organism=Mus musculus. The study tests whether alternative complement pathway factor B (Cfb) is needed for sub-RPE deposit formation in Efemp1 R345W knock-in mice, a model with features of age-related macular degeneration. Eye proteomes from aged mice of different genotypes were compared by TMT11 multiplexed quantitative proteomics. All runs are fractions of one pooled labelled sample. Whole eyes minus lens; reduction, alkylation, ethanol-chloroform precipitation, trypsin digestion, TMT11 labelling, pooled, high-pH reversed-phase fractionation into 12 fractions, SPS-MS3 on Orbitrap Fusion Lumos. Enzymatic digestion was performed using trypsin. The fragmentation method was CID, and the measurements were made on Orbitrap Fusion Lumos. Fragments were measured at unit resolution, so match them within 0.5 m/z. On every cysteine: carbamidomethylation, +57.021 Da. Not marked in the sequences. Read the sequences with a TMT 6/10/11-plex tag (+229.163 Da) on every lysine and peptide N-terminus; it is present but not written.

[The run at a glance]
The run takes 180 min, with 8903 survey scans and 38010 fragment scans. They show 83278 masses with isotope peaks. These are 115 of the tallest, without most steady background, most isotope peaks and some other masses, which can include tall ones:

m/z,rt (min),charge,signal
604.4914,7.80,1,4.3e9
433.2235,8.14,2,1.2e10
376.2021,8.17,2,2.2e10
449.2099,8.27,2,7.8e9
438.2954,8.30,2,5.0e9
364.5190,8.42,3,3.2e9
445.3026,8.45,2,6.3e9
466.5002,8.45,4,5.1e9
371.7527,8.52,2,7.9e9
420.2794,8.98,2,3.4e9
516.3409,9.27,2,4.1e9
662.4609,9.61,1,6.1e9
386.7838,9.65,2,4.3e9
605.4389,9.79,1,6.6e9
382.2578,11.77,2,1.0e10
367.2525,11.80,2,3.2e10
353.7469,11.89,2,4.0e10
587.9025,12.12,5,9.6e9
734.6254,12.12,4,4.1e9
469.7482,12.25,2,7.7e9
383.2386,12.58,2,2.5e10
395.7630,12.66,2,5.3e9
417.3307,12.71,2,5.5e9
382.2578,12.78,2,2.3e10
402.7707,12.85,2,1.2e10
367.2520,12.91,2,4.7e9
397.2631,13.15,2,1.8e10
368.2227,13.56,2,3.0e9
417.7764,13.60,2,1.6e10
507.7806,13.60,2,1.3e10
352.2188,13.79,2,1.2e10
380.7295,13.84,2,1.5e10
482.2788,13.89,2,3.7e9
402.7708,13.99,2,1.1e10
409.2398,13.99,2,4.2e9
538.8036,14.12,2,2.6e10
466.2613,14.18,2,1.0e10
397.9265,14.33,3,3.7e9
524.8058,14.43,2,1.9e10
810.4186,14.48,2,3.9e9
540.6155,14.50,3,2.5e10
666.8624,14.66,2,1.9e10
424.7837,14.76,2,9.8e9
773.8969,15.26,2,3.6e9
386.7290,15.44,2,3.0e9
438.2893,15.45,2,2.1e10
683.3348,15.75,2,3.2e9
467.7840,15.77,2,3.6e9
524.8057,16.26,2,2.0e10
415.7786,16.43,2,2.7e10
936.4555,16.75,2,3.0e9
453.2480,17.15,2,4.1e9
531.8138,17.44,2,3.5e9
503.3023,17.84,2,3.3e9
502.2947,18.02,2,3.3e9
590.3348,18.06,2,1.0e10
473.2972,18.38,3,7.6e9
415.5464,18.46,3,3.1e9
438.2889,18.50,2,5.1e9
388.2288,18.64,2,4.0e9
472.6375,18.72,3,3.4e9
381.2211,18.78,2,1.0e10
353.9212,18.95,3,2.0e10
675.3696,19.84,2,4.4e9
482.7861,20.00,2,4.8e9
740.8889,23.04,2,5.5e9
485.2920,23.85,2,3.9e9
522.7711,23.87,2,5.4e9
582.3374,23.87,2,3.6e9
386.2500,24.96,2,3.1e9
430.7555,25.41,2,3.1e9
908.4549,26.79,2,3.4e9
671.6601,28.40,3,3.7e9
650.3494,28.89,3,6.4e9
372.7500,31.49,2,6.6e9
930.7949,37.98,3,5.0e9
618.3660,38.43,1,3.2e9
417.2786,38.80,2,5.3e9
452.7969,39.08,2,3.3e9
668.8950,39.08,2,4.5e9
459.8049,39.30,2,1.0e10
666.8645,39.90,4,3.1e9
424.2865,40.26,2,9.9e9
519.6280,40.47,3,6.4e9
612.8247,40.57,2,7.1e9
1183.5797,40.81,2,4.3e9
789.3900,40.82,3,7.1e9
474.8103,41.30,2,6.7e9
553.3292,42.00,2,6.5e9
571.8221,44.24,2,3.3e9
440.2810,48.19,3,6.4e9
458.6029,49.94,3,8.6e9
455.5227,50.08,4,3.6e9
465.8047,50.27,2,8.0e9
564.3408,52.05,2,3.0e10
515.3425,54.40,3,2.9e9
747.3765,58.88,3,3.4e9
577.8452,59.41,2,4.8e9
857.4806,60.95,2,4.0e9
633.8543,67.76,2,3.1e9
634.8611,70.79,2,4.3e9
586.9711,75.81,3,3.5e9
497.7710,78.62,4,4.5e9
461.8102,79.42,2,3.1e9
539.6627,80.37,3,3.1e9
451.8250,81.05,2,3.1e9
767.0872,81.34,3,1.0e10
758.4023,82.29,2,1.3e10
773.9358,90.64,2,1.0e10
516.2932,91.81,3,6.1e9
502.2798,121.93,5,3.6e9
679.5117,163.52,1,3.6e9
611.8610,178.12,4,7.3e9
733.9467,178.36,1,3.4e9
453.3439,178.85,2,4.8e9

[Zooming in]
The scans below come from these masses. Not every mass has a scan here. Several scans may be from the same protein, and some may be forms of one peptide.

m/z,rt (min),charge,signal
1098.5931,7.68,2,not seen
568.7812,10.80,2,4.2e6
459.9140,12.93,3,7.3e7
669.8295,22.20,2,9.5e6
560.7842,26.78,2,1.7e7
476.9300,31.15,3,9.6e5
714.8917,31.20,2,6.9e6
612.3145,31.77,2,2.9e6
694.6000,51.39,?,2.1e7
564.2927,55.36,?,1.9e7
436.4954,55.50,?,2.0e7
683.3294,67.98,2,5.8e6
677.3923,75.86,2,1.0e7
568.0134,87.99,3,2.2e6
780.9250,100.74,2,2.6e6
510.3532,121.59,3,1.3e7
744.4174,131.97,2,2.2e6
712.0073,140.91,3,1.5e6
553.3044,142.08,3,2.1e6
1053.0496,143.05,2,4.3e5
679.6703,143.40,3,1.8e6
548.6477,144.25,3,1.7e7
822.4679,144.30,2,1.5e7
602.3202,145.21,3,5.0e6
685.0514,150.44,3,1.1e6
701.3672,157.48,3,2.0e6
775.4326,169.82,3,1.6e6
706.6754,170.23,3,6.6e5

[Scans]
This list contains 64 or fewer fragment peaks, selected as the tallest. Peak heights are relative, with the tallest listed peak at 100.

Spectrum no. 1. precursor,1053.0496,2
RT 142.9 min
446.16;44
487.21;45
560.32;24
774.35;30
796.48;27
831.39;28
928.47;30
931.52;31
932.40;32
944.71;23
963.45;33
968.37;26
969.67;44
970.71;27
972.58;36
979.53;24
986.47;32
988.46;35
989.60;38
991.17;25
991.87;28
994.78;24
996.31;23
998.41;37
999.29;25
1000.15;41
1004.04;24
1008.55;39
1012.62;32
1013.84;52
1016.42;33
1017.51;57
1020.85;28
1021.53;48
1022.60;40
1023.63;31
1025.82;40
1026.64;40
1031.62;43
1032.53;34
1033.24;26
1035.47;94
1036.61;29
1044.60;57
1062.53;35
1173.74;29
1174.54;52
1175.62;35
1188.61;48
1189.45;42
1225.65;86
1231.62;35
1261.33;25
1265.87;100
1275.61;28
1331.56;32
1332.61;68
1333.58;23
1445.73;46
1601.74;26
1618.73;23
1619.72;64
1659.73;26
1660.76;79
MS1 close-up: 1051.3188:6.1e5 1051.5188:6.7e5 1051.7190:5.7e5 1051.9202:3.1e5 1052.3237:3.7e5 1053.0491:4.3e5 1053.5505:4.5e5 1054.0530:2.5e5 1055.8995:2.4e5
Match: TDNTLGTEITVEDQLAR (99%)
Source protein: Non-selective voltage-gated ion channel VDAC1 (Vdac1, Q60932)
Fragment matches: {"b(2)": 446.16, "y(4)": 487.21, "b(3)": 560.32, "b(5)": 774.35, "b(6)": 831.39, "y(8)": 931.52, "b(7)": 932.40, "y(9)": 1044.60, "y(10)": 1173.74, "b(9)": 1174.54, "b(9) isotope": 1175.62, "b(10)": 1275.61, "y(12)": 1331.56, "b(13)-NH3": 1601.74, "b(13)": 1618.73, "y(15)": 1659.73}

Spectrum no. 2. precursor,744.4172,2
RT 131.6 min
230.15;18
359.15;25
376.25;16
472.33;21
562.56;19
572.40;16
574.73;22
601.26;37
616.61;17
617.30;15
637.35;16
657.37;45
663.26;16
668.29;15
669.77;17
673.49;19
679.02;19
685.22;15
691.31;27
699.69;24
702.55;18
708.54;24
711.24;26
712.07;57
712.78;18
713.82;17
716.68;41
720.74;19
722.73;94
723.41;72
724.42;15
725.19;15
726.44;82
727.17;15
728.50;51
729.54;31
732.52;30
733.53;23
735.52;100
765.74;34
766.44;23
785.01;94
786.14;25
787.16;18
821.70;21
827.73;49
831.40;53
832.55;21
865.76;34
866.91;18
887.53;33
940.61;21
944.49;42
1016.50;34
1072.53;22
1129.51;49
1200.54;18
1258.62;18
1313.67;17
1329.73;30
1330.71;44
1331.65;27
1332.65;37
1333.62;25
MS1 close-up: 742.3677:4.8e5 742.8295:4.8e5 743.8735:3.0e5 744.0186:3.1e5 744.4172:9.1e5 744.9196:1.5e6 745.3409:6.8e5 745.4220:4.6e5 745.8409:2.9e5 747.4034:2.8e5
Match: ELETEIQQLR (99%)
Source protein: Protein diaphanous homolog 2 (Diaph2, O70566)
Fragment matches: {"b(1)": 359.15, "b(2)": 472.33, "b(3)": 601.26, "y(5)": 657.37, "precursor-H2O^2+": 735.52, "b(5)": 831.40, "b(5) isotope": 832.55, "y(7)": 887.53, "b(6)": 944.49, "y(8)": 1016.50, "b(7)": 1072.53, "y(9)": 1129.51, "b(8)": 1200.54, "b(9)": 1313.67}

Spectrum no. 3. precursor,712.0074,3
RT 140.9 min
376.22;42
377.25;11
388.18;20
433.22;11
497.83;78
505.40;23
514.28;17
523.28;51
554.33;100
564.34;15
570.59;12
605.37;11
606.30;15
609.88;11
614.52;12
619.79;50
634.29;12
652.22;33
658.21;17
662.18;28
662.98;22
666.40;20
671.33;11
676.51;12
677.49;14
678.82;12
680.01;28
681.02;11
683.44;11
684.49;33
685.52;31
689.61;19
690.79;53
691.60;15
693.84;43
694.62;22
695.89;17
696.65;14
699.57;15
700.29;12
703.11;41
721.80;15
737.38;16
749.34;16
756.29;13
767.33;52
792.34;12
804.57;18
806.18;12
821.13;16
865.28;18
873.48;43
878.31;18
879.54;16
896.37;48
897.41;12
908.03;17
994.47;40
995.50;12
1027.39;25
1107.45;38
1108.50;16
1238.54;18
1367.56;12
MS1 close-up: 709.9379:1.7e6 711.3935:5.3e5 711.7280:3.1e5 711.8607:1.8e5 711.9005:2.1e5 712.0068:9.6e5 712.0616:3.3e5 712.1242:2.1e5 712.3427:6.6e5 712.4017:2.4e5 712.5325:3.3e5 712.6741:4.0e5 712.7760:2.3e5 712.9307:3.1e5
Match: DYSAAQELMEDEM(+15.99)K (99%)
Source protein: Tudor domain-containing protein 7 (Tdrd7, Q8K1H1)
Fragment matches: {"y(1)": 376.22, "y(1) isotope": 377.25, "b(7)^2+": 497.83, "y(6)^2+": 514.28, "y(2)": 523.28, "b(8)^2+": 554.33, "y(7)^2+": 570.59, "b(9)^2+": 619.79, "y(3)-H2O": 634.29, "y(3)": 652.22, "b(4)": 666.40, "b(10)^2+": 684.49, "y(9)^2+": 699.57, "b(5)": 737.38, "y(4)-H2O": 749.34, "y(4)": 767.33, "b(6)": 865.28, "y(5)": 896.37, "y(5) isotope": 897.41, "b(7)": 994.47, "b(7) isotope": 995.50, "y(6)": 1027.39, "b(8)": 1107.45, "b(8) isotope": 1108.50, "b(9)": 1238.54, "b(10)": 1367.56}

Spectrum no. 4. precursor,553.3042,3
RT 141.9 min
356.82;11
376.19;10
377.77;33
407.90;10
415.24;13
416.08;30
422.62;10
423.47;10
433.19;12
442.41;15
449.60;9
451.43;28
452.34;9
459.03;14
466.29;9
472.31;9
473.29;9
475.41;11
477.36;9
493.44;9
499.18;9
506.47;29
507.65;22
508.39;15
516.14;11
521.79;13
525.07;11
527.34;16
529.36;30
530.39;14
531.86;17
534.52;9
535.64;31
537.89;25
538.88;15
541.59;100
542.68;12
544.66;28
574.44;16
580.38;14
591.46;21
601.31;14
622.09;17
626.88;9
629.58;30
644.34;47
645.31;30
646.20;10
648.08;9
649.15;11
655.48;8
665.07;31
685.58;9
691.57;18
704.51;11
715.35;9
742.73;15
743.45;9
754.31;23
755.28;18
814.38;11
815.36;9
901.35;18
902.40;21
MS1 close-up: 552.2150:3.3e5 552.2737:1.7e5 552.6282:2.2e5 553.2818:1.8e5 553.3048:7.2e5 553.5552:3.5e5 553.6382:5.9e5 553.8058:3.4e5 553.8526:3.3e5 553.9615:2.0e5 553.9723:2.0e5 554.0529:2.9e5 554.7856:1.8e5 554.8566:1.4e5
Match: EIENEGLDIQLR (90%)
Source protein: Protein diaphanous homolog 2 (Diaph2, O70566)
Fragment matches: {"y(7)^2+": 407.90, "y(3)": 416.08, "b(6)^2+": 451.43, "b(2) or y(8)^2+": 472.31, "y(4) or y(9)^2+": 529.36, "b(3)": 601.31, "y(5)": 644.34, "b(4)": 715.35, "y(7)": 814.38, "b(6)": 901.35}

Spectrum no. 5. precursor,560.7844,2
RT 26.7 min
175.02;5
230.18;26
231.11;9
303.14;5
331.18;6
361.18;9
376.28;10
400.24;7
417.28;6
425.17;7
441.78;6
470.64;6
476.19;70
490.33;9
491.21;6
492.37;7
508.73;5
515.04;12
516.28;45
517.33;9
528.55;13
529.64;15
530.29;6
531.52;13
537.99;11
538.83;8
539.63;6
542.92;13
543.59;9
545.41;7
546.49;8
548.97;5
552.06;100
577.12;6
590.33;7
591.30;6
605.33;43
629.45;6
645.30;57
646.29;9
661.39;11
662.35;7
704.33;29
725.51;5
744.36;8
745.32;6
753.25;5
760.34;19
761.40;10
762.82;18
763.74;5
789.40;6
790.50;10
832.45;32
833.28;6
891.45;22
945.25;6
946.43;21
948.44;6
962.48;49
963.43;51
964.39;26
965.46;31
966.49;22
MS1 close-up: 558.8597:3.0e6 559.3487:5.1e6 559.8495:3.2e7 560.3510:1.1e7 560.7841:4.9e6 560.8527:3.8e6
Match: MDEVQNR (99%)
Source protein: Tudor domain-containing protein 7 (Tdrd7, Q8K1H1)
Fragment matches: {"y(1)": 175.02, "b(1)": 361.18, "y(3)-NH3": 400.24, "y(3)": 417.28, "b(2)": 476.19, "y(4)": 516.28, "y(4) isotope": 517.33, "precursor-H2O^2+": 552.06, "b(3)": 605.33, "y(5)": 645.30, "y(5) isotope": 646.29, "b(4)": 704.33, "y(6)": 760.34, "y(6) isotope": 761.40, "b(5)": 832.45, "b(5) isotope": 833.28, "b(6)": 946.43}

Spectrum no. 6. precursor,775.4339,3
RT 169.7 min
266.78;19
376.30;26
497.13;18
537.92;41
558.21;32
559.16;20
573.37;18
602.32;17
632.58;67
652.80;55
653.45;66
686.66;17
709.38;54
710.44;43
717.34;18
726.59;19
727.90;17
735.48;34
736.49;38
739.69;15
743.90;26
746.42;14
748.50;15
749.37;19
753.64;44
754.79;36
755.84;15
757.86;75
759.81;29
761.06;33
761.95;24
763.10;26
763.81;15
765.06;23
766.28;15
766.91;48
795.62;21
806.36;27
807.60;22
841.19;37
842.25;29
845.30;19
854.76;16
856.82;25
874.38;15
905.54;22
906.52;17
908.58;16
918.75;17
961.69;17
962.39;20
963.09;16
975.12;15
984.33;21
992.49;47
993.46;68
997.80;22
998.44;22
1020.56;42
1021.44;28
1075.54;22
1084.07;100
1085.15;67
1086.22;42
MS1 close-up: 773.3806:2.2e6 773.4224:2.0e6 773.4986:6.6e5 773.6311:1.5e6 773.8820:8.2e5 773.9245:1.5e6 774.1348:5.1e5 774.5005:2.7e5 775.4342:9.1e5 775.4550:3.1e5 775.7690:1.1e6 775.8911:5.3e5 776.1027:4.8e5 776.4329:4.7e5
Match: TASFVAVDTELSGLGDRK (99%)
Source protein: Target of EGR1 protein 1 (Toe1, Q9D2E2)
Fragment matches: {"y(2)^2+": 266.78, "y(1)": 376.30, "y(8)^2+": 537.92, "y(9)^2+": 602.32, "y(10)^2+": 652.80, "b(5)": 735.48, "y(12)^2+": 759.81, "y(13)^2+": 795.62, "b(6)": 806.36, "y(14)^2+": 845.30, "y(6)": 874.38, "b(7)": 905.54, "b(7) isotope": 906.52, "y(15)^2+": 918.75, "y(7)": 961.69, "y(16)^2+": 962.39, "b(17)^2+": 975.12, "y(17)^2+": 997.80, "b(8)": 1020.56, "b(8) isotope": 1021.44}

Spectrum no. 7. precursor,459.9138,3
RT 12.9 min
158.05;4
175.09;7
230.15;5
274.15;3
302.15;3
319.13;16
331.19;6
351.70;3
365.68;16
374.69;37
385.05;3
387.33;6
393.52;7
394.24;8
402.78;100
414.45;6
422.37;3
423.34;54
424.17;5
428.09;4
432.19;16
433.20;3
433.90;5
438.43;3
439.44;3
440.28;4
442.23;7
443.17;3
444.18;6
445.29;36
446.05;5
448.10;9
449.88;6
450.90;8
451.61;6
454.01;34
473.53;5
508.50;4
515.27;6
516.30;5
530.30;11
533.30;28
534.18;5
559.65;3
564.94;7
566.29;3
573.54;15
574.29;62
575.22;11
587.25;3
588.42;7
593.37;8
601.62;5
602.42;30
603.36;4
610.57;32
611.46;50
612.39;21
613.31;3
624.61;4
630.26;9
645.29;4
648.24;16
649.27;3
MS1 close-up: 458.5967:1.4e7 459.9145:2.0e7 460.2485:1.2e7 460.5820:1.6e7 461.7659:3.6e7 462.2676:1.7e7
Match: TQDRDTLSGR (99%)
Source protein: F-box only protein 50 (Nccrp1, G3X9C2)
Fragment matches: {"y(1)": 175.09, "y(3)": 319.13, "b(1)": 331.19, "b(4)^2+": 365.68, "y(7)^2+": 402.78, "b(5)^2+": 423.34, "y(4)": 432.19, "y(4) isotope": 433.20, "b(2)-NH3": 442.23, "precursor-H2O^3+": 454.01, "b(7)^2+": 530.30, "y(5)": 533.30, "y(5) isotope": 534.18, "b(3)": 574.29, "b(3) isotope": 575.22, "b(9)^2+": 602.42, "y(6)-H2O": 630.26, "y(6)": 648.24, "y(6) isotope": 649.27}

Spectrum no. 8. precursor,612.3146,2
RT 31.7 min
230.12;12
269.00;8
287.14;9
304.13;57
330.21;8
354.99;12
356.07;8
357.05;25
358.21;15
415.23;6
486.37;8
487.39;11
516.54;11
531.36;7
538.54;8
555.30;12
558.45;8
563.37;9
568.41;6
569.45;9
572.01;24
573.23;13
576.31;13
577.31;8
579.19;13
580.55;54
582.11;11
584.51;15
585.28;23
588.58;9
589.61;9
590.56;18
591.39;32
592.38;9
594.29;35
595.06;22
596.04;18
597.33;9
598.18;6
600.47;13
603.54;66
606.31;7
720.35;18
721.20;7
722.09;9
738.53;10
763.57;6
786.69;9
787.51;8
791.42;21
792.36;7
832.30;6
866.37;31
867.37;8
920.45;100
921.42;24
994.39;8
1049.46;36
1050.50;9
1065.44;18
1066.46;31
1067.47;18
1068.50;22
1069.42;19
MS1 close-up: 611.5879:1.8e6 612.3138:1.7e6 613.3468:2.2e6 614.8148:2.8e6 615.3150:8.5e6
Match: QGASFAEER (99%)
Source protein: Leucine zipper putative tumor suppressor 3 (Lzts3, A2AHG0)
Fragment matches: {"y(2)-NH3": 287.14, "y(2)": 304.13, "a(1)": 330.21, "b(1)": 358.21, "b(2)": 415.23, "b(3)": 486.37, "b(4)-H2O": 555.30, "precursor-H2O^2+": 603.54, "b(5)": 720.35, "b(6)": 791.42, "y(8)": 866.37, "y(8) isotope": 867.37, "b(7)": 920.45, "b(7) isotope": 921.42, "b(8)": 1049.46, "b(8) isotope": 1050.50}

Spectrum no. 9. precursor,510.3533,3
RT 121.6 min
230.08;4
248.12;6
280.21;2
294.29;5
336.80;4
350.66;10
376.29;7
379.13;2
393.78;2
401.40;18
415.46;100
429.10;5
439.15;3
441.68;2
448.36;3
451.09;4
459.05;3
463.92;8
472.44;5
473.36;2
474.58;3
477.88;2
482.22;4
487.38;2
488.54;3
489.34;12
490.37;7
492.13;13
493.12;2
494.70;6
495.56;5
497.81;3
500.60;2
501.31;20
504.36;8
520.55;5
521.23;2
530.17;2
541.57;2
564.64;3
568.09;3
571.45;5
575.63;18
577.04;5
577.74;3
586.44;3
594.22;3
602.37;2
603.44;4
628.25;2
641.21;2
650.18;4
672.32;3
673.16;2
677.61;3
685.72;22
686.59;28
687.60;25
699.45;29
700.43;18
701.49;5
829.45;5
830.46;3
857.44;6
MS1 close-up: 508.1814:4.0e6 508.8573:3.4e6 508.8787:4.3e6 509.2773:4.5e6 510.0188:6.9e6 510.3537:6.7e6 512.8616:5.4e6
Match: KLEPILK as its M+1 isotope (85%); KLSRPIK (10%)
More than one sequence is compatible with the scan.
Fragment matches (first sequence): {"b(2)^2+ or y(4)^2+": 350.66, "y(1)": 376.29, "b(3)^2+": 415.46, "b(4)^2+": 463.92, "y(2)": 489.34, "y(3)": 602.37, "y(4)": 699.45, "b(3)": 829.45, "b(3) isotope": 830.46}

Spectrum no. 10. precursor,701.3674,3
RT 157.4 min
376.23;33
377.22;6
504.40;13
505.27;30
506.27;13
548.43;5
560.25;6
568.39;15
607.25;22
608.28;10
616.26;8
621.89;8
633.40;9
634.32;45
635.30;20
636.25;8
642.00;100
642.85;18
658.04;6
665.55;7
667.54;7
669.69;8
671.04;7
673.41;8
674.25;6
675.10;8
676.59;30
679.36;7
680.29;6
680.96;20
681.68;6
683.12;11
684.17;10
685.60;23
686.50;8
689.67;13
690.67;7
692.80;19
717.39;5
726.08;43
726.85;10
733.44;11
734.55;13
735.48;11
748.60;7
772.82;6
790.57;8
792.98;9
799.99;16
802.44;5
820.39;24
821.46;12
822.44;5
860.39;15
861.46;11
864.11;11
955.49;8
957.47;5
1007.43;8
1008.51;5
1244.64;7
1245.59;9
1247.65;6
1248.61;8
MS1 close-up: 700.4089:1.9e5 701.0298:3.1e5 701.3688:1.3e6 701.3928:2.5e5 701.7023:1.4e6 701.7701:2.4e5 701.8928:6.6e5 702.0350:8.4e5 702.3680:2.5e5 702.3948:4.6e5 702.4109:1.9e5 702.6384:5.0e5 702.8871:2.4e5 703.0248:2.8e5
Match: FETPGVM(+15.99)QFSVEEK (99%)
Source protein: 2-oxoglutarate dehydrogenase-like, mitochondrial (Ogdhl, E9Q7L0)
Fragment matches: {"y(1)": 376.23, "b(1)": 377.22, "b(7)^2+": 504.40, "y(2)": 505.27, "y(7)^2+": 548.43, "b(8)^2+": 568.39, "b(3)": 607.25, "b(3) isotope": 608.28, "y(3)-H2O": 616.26, "y(8)^2+": 621.89, "y(3)": 634.32, "y(3) isotope": 635.30, "b(9)^2+": 642.00, "b(10)^2+": 685.60, "b(11)-H2O^2+": 726.08, "y(4)": 733.44, "y(11)^2+": 748.60, "y(5)-H2O": 802.44, "y(5)": 820.39, "y(5) isotope": 821.46, "b(6)": 860.39, "b(13)^2+": 864.11, "b(7)": 1007.43, "b(7) isotope": 1008.51}

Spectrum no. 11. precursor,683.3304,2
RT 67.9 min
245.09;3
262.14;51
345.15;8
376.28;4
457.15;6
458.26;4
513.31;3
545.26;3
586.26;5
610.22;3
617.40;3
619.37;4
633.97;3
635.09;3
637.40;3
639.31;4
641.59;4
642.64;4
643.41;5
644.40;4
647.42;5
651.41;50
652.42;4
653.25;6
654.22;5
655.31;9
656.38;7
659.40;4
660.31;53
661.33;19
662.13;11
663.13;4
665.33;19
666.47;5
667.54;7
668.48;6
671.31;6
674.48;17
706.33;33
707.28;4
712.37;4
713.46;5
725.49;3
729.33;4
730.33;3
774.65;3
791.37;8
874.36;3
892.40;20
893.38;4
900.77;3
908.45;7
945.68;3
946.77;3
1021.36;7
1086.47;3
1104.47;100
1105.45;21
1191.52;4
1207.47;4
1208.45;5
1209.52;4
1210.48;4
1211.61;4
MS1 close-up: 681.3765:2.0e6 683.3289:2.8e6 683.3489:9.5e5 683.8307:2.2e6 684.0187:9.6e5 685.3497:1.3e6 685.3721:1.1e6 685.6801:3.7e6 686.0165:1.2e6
Match: DISDMTPDSR (99%)
Source protein: Trafficking protein particle complex subunit 12 (Trappc12, Q8K2L8)
Fragment matches: {"y(2)-NH3": 245.09, "y(2)": 262.14, "b(1)": 345.15, "y(4)-NH3": 457.15, "b(2)": 458.26, "b(3)": 545.26, "b(4)": 660.31, "b(4) isotope": 661.33, "precursor-H2O^2+": 674.48, "y(6)": 706.33, "y(6) isotope": 707.28, "b(5)": 791.37, "b(6)-H2O": 874.36, "b(6)": 892.40, "b(6) isotope": 893.38, "y(8)": 908.45, "y(9)": 1021.36, "b(8)-H2O": 1086.47, "b(8)": 1104.47, "b(8) isotope": 1105.45, "b(9)": 1191.52}

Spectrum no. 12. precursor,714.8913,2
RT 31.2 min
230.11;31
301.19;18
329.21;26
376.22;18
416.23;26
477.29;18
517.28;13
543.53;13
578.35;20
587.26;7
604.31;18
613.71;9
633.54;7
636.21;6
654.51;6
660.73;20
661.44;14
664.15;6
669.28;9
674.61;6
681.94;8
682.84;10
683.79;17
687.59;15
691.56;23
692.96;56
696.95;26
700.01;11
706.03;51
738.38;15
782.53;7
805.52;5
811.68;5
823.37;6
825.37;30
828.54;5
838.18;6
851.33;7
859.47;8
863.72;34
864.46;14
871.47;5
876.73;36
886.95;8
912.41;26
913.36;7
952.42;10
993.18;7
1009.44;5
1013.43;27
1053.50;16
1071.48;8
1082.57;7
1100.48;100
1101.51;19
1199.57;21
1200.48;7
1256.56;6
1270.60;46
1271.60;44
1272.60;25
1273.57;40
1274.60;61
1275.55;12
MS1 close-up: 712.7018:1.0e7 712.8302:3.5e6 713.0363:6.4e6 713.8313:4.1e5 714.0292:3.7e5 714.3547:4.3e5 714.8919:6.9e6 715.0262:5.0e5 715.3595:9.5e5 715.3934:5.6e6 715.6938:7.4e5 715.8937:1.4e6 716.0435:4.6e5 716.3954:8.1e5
Match: VSTSSCTTK (99%)
Source protein: CD209 antigen-like protein D (Cd209d, Q91ZW8)
Fragment matches: {"a(1)": 301.19, "b(1)": 329.21, "y(1)": 376.22, "b(2)": 416.23, "y(2)": 477.29, "b(3)": 517.28, "y(3)": 578.35, "b(4)-NH3": 587.26, "b(4)": 604.31, "precursor-H2O^2+": 706.03, "y(4)": 738.38, "a(6)": 823.37, "y(5)": 825.37, "b(6)": 851.33, "y(6)": 912.41, "y(6) isotope": 913.36, "b(7)": 952.42, "y(7)": 1013.43, "b(8)": 1053.50, "y(8)-H2O": 1082.57, "y(8)": 1100.48, "y(8) isotope": 1101.51}

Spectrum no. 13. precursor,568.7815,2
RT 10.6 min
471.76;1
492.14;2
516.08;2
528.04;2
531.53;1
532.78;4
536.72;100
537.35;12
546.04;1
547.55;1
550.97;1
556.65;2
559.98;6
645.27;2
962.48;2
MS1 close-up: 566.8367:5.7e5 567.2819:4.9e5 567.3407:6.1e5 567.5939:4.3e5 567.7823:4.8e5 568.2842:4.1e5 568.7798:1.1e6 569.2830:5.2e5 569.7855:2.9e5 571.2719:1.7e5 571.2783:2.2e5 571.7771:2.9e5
Match: M(+15.99)DEVQNR (90%)
Source protein: Tudor domain-containing protein 7 (Tdrd7, Q8K1H1)
Fragment matches: {"precursor-H2O^2+": 559.98, "y(5)": 645.27}

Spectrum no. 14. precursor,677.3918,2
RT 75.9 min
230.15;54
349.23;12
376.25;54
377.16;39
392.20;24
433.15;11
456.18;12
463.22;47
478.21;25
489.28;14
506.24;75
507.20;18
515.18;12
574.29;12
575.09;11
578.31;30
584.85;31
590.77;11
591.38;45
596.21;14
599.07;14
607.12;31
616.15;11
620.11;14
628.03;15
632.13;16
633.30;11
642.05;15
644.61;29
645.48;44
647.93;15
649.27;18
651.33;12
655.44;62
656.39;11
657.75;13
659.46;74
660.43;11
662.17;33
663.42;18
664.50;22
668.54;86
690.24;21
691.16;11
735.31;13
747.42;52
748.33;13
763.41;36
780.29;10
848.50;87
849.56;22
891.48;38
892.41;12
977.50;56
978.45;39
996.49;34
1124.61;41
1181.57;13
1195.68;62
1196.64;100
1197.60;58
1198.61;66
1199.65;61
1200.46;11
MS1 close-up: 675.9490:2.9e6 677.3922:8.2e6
Match: FETGVQSK (99%)
Source protein: Junctional cadherin 5-associated protein (Jcad, Q5DTX6)
Fragment matches: {"a(1)": 349.23, "y(1)": 376.25, "y(2)": 463.22, "a(2)": 478.21, "y(7)^2+": 489.28, "b(2)": 506.24, "b(2) isotope": 507.20, "y(3)-NH3": 574.29, "y(3)": 591.38, "precursor-H2O^2+": 668.54, "y(5)": 747.42, "y(5) isotope": 748.33, "b(5)": 763.41, "y(6)": 848.50, "y(6) isotope": 849.56, "b(6)": 891.48, "b(6) isotope": 892.41, "y(7)": 977.50}

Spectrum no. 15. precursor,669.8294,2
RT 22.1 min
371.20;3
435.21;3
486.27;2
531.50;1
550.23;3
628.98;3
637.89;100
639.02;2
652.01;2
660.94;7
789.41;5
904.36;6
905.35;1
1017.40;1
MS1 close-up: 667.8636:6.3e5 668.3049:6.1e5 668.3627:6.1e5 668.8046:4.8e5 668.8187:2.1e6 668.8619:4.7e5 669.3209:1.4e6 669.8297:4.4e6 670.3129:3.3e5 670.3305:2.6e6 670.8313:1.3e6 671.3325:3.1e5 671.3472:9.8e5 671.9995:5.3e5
Match: STQAGDDLM(+15.99)R (90%)
Source protein: Growth arrest-specific protein 7 (Gas7, Q60780)
Fragment matches: {"y(3)": 435.21, "y(4)": 550.23, "precursor-H2O^2+": 660.94, "b(6)": 789.41, "b(8)": 1017.40}

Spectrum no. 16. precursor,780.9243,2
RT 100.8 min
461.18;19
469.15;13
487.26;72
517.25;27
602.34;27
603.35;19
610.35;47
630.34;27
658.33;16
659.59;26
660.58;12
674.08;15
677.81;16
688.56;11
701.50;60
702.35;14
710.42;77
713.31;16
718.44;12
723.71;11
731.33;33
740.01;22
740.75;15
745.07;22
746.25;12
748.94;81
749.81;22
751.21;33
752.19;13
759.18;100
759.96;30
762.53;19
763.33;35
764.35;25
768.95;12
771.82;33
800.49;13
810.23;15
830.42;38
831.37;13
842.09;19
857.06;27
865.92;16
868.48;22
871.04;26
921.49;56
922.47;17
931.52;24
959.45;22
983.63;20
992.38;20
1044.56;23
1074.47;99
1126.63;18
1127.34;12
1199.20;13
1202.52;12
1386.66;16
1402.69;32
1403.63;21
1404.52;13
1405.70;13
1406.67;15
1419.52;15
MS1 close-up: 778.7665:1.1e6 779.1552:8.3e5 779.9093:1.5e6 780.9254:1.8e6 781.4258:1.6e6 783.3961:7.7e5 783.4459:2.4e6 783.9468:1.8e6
Against scan 1, the neutral mass is about 544.25 Da lighter. Shared peaks include scan 1's y(4), y(8) and y(9). Shifted by that mass: that scan's b(9) to 630.34 (b(4) here), b(13) to 1074.47 (b(8) here).
Match: GTEITVEDQLAR (99%)
Source protein: Non-selective voltage-gated ion channel VDAC1 (Vdac1, Q60932)
Fragment matches: {"y(4)": 487.26, "b(3)": 517.25, "y(5)": 602.34, "b(4)": 630.34, "b(5)-H2O or y(6)-H2O": 713.31, "y(6) or b(5)": 731.33, "precursor-H2O^2+": 771.82, "y(7)": 830.42, "y(7) isotope": 831.37, "y(8)": 931.52, "b(7)": 959.45, "y(9)": 1044.56, "b(8)": 1074.47, "b(9)": 1202.52, "b(11)": 1386.66}

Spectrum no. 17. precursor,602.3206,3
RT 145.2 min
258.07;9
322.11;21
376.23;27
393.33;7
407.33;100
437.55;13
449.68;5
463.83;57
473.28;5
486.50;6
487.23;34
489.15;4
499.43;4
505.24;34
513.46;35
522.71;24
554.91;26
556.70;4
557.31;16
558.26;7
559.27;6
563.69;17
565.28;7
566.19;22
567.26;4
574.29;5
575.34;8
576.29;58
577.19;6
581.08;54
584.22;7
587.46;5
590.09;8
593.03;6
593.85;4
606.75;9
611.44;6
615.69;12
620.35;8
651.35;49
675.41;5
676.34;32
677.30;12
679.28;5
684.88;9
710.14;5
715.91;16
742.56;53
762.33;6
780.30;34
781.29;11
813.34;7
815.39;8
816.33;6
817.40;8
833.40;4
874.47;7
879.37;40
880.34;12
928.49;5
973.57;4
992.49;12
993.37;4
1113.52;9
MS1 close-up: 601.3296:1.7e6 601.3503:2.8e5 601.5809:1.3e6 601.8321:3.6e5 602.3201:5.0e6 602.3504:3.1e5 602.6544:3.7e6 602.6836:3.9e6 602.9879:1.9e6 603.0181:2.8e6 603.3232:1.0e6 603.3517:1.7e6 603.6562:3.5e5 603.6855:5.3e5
Match: EAFVHIVTLEDM(+15.99)R (99%)
Source protein: RNA-binding protein 12 (Rbm12, Q8R4X3)
Fragment matches: {"y(2)": 322.11, "b(5)^2+": 407.33, "b(6)^2+": 463.83, "b(7)^2+": 513.46, "b(8)-H2O^2+": 554.91, "b(8)^2+": 563.69, "y(9)^2+": 565.28, "y(4)": 566.19, "y(4) isotope": 567.26, "b(9)-H2O^2+": 611.44, "b(9)^2+": 620.35, "b(4)": 676.34, "b(4) isotope": 677.30, "y(5)": 679.28, "b(10)^2+": 684.88, "b(11)^2+": 742.56, "y(6)-H2O": 762.33, "y(6)": 780.30, "y(6) isotope": 781.29, "b(5)": 813.34, "y(7)": 879.37, "y(7) isotope": 880.34, "y(8)": 992.49, "y(8) isotope": 993.37}

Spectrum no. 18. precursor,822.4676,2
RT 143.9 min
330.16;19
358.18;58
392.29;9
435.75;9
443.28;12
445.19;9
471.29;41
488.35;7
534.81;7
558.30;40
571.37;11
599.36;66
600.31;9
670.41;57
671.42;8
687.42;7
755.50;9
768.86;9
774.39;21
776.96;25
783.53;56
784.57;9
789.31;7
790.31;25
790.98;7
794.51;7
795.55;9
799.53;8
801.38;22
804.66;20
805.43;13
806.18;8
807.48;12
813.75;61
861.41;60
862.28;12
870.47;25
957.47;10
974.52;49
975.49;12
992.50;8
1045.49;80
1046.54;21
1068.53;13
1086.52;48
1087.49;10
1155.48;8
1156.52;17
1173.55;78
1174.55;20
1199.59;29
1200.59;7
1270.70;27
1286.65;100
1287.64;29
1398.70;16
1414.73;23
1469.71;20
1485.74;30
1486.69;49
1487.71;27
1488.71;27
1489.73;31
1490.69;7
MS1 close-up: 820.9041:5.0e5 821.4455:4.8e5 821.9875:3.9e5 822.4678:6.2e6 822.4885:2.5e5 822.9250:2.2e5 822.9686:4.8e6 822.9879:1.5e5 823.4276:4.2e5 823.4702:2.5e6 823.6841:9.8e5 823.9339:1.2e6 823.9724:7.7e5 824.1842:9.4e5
Match: QLQALSSELAQAR (99%)
Source protein: Radixin (Rdx, P26043)
Fragment matches: {"a(1)": 330.16, "b(1)": 358.18, "a(2)": 443.28, "y(4)": 445.19, "b(2)": 471.29, "y(5)": 558.30, "a(3)": 571.37, "b(3)": 599.36, "b(3) isotope": 600.31, "b(4)": 670.41, "b(4) isotope": 671.42, "y(6)": 687.42, "a(5)": 755.50, "y(7)": 774.39, "b(5)": 783.53, "b(5) isotope": 784.57, "precursor-H2O^2+": 813.75, "y(8)": 861.41, "y(8) isotope": 862.28, "b(6)": 870.47, "b(7) or y(9)-NH3": 957.47, "y(9)": 974.52, "y(9) isotope": 975.49, "y(10)": 1045.49, "y(10) isotope": 1046.54, "b(8)-H2O": 1068.53, "b(8)": 1086.52, "b(8) isotope": 1087.49, "y(11)-H2O": 1155.48, "y(11)-NH3": 1156.52, "y(11)": 1173.55, "y(11) isotope": 1174.55, "b(9)": 1199.59, "b(9) isotope": 1200.59, "b(10)": 1270.70, "y(12)": 1286.65, "y(12) isotope": 1287.64, "b(11)": 1398.70, "b(12)": 1469.71}

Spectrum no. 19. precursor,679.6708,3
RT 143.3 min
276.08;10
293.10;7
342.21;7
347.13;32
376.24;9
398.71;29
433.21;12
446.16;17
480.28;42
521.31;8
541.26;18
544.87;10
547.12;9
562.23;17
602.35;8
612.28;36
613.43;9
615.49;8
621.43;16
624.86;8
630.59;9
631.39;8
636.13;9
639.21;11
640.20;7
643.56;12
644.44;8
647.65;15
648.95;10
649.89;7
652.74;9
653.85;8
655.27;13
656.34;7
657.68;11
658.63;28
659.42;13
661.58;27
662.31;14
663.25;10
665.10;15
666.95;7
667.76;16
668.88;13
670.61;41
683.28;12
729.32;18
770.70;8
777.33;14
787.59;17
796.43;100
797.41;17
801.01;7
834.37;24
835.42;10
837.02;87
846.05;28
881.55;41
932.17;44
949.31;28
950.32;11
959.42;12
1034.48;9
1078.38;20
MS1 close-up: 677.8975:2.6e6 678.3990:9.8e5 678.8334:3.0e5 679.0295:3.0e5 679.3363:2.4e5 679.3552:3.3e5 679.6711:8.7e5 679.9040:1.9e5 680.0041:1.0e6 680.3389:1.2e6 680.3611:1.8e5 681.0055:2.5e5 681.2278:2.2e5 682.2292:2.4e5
Match: DPVAALYEDGDDTVATR (99%)
Source protein: Phosphatidylcholine-sterol acyltransferase (Lcat, P16301)
Fragment matches: {"y(2)": 276.08, "b(5)^2+": 342.21, "y(3)": 347.13, "y(4)": 446.16, "b(7)^2+": 480.28, "b(3)": 541.26, "b(8)^2+": 544.87, "y(5)": 547.12, "b(9)^2+": 602.35, "b(4)": 612.28, "b(4) isotope": 613.43, "y(11)^2+": 621.43, "y(6)": 662.31, "b(5)": 683.28, "y(7)": 777.33, "b(6) or b(13)^2+": 796.43, "y(8)": 834.37, "y(8) isotope": 835.42, "b(14)-H2O^2+": 837.02, "b(14)^2+": 846.05, "b(15)^2+": 881.55, "b(16)^2+": 932.17, "y(9)": 949.31, "y(9) isotope": 950.32, "b(7)": 959.42, "y(10)": 1078.38}

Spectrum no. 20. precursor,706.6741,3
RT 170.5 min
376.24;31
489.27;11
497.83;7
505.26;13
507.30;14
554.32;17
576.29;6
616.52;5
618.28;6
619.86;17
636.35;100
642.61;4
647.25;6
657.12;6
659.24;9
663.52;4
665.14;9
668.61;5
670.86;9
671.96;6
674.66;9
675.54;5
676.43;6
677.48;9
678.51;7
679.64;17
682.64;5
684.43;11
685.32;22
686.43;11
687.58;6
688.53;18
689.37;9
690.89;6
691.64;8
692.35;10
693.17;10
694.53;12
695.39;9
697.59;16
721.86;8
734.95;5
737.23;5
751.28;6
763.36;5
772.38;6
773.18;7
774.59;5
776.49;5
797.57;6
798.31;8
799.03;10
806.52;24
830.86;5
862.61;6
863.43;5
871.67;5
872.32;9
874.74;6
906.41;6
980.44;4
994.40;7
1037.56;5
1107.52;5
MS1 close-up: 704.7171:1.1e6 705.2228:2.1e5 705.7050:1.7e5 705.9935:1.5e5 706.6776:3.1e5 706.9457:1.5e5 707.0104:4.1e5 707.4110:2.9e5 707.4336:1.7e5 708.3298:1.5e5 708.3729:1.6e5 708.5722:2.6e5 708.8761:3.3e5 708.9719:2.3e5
Against scan 3, the neutral mass is about 16.00 Da lighter. Shared peaks include scan 3's b(5), b(8), b(9)^2+, b(10)^2+ and y(1). Shifted by that mass: that scan's y(2) to 507.30, y(3) to 636.35, y(4) to 751.28.
Match: DYSAAQELMEDEMK (99%)
Source protein: Tudor domain-containing protein 7 (Tdrd7, Q8K1H1)
Fragment matches: {"y(1)": 376.24, "y(2)": 507.30, "b(9)^2+": 619.86, "y(3)": 636.35, "b(10)^2+": 684.43, "b(5)": 737.23, "y(4)": 751.28, "b(13)^2+": 872.32, "b(8)": 1107.52}

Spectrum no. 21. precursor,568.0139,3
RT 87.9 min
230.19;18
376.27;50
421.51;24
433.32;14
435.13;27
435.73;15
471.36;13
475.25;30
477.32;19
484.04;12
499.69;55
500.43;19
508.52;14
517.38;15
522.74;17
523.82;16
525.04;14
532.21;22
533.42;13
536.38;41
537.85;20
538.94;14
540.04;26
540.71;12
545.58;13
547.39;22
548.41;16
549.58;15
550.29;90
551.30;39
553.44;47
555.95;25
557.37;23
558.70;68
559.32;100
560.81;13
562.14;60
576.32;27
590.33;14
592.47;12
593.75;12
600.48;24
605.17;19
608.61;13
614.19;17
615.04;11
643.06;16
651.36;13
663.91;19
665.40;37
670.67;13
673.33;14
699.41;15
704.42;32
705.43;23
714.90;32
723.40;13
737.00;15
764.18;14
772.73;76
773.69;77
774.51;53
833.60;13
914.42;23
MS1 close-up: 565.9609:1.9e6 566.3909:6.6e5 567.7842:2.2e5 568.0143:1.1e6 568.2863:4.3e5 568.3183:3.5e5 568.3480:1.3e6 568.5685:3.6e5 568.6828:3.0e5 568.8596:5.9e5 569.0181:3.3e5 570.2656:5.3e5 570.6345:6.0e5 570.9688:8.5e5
Match: LRQIEEQTVK (98%)
Source protein: Radixin (Rdx, P26043)
Fragment matches: {"y(1)": 376.27, "b(5)^2+": 435.73, "a(2)": 471.36, "y(2)": 475.25, "b(6)^2+": 499.69, "y(3)-NH3": 559.32, "precursor-H2O^3+": 562.14, "y(3)": 576.32, "b(9)^2+": 663.91, "y(4)": 704.42, "b(4)-NH3": 723.40}

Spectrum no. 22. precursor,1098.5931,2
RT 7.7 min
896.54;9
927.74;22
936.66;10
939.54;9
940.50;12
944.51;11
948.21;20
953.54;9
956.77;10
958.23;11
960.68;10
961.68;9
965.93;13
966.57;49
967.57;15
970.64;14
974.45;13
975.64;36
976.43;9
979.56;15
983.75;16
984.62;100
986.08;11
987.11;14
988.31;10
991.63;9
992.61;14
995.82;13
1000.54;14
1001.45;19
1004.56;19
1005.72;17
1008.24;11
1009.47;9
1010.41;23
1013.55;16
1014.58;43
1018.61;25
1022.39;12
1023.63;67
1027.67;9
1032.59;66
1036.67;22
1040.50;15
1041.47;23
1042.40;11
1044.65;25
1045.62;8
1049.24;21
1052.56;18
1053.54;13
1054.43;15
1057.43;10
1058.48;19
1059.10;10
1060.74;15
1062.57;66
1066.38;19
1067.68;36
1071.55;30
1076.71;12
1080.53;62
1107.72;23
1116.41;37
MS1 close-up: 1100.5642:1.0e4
Match: none found

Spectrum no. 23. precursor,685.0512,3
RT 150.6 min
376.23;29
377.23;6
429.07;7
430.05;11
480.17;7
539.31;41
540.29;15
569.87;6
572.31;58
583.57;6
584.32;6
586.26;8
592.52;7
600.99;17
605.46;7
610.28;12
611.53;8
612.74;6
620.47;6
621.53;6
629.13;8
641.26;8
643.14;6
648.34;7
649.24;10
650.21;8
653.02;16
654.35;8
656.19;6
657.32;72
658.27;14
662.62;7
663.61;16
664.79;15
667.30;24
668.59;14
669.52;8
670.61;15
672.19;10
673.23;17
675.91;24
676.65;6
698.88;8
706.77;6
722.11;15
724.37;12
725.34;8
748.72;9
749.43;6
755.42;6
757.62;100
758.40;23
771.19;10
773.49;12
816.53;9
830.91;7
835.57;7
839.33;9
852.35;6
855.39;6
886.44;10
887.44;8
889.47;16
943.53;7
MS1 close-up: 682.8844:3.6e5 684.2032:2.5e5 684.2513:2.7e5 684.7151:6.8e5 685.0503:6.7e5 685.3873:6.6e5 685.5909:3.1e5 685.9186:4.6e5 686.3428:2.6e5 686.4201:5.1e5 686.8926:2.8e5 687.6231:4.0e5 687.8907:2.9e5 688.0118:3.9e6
Match: SLELTLGQEQNAYK as its M+1 isotope (90%)
Source protein: Junctional cadherin 5-associated protein (Jcad, Q5DTX6)
Fragment matches: {"y(1)": 376.23, "y(1) isotope": 377.23, "b(2)": 430.05, "y(2)": 539.31, "y(2) isotope": 540.29, "b(9)^2+": 600.99, "y(3)": 610.28, "b(4)-H2O": 654.35, "b(4)": 672.19, "b(11)^2+": 722.11, "y(4)": 724.37, "b(5)-H2O": 755.42, "b(12)^2+": 757.62, "b(5)": 773.49, "y(5)": 852.35, "b(6)": 886.44, "b(7)": 943.53}

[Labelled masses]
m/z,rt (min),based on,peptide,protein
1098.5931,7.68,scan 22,unlabelled,-
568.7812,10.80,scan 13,M(+15.99)DEVQNR,Tdrd7
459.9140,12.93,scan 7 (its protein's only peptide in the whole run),TQDRDTLSGR,Nccrp1 (rests on one peptide)
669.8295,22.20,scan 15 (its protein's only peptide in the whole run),STQAGDDLM(+15.99)R,Gas7 (rests on one peptide)
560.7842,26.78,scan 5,MDEVQNR,Tdrd7
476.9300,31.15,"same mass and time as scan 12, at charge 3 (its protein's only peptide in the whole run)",VSTSSCTTK,Cd209d (rests on one peptide)
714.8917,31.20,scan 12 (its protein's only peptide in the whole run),VSTSSCTTK,Cd209d (rests on one peptide)
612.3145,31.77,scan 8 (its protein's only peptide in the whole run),QGASFAEER,Lzts3 (rests on one peptide)
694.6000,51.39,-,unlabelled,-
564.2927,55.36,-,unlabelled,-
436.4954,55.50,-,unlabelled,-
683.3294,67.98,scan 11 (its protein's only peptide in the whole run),DISDMTPDSR,Trappc12 (rests on one peptide)
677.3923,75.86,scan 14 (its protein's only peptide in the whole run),FETGVQSK,Jcad (rests on one peptide)
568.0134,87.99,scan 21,LRQIEEQTVK,Rdx
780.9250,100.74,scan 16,GTEITVEDQLAR,Vdac1
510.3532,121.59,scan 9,KLEPILK as its M+1 isotope,-
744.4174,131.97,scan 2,ELETEIQQLR,Diaph2
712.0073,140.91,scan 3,DYSAAQELMEDEM(+15.99)K,Tdrd7
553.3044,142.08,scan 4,EIENEGLDIQLR,Diaph2
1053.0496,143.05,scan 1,TDNTLGTEITVEDQLAR,Vdac1
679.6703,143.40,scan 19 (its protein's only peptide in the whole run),DPVAALYEDGDDTVATR,Lcat (rests on one peptide)
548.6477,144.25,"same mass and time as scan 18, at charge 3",QLQALSSELAQAR,Rdx
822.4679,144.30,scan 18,QLQALSSELAQAR,Rdx
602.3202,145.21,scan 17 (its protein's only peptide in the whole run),EAFVHIVTLEDM(+15.99)R,Rbm12 (rests on one peptide)
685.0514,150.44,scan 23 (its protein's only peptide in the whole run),SLELTLGQEQNAYK as its M+1 isotope,Jcad (rests on one peptide)
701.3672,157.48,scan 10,FETPGVM(+15.99)QFSVEEK,Ogdhl
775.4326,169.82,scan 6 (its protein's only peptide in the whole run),TASFVAVDTELSGLGDRK,Toe1 (rests on one peptide)
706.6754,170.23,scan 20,DYSAAQELMEDEMK,Tdrd7

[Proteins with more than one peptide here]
- Scans 1 and 16: 2 peptides of Non-selective voltage-gated ion channel VDAC1 (Vdac1, Q60932). These scans cover residues 90-106 of its 296 residues.
- Scans 2 and 4: 2 peptides of Protein diaphanous homolog 2 (Diaph2, O70566). These scans cover residues 366-377 and 526-535 of its 1098 residues.
- Scans 3, 5, 13 and 20: 2 peptides of Tudor domain-containing protein 7 (Tdrd7, Q8K1H1). These scans cover residues 223-229 and 474-487 of its 1086 residues.
- Scans 14 and 23: 2 peptides of Junctional cadherin 5-associated protein (Jcad, Q5DTX6). These scans cover residues 561-568 and 1033-1046 of its 1320 residues.
- Scans 18 and 21: 2 peptides of Radixin (Rdx, P26043). These scans cover residues 351-360 and 527-539 of its 583 residues.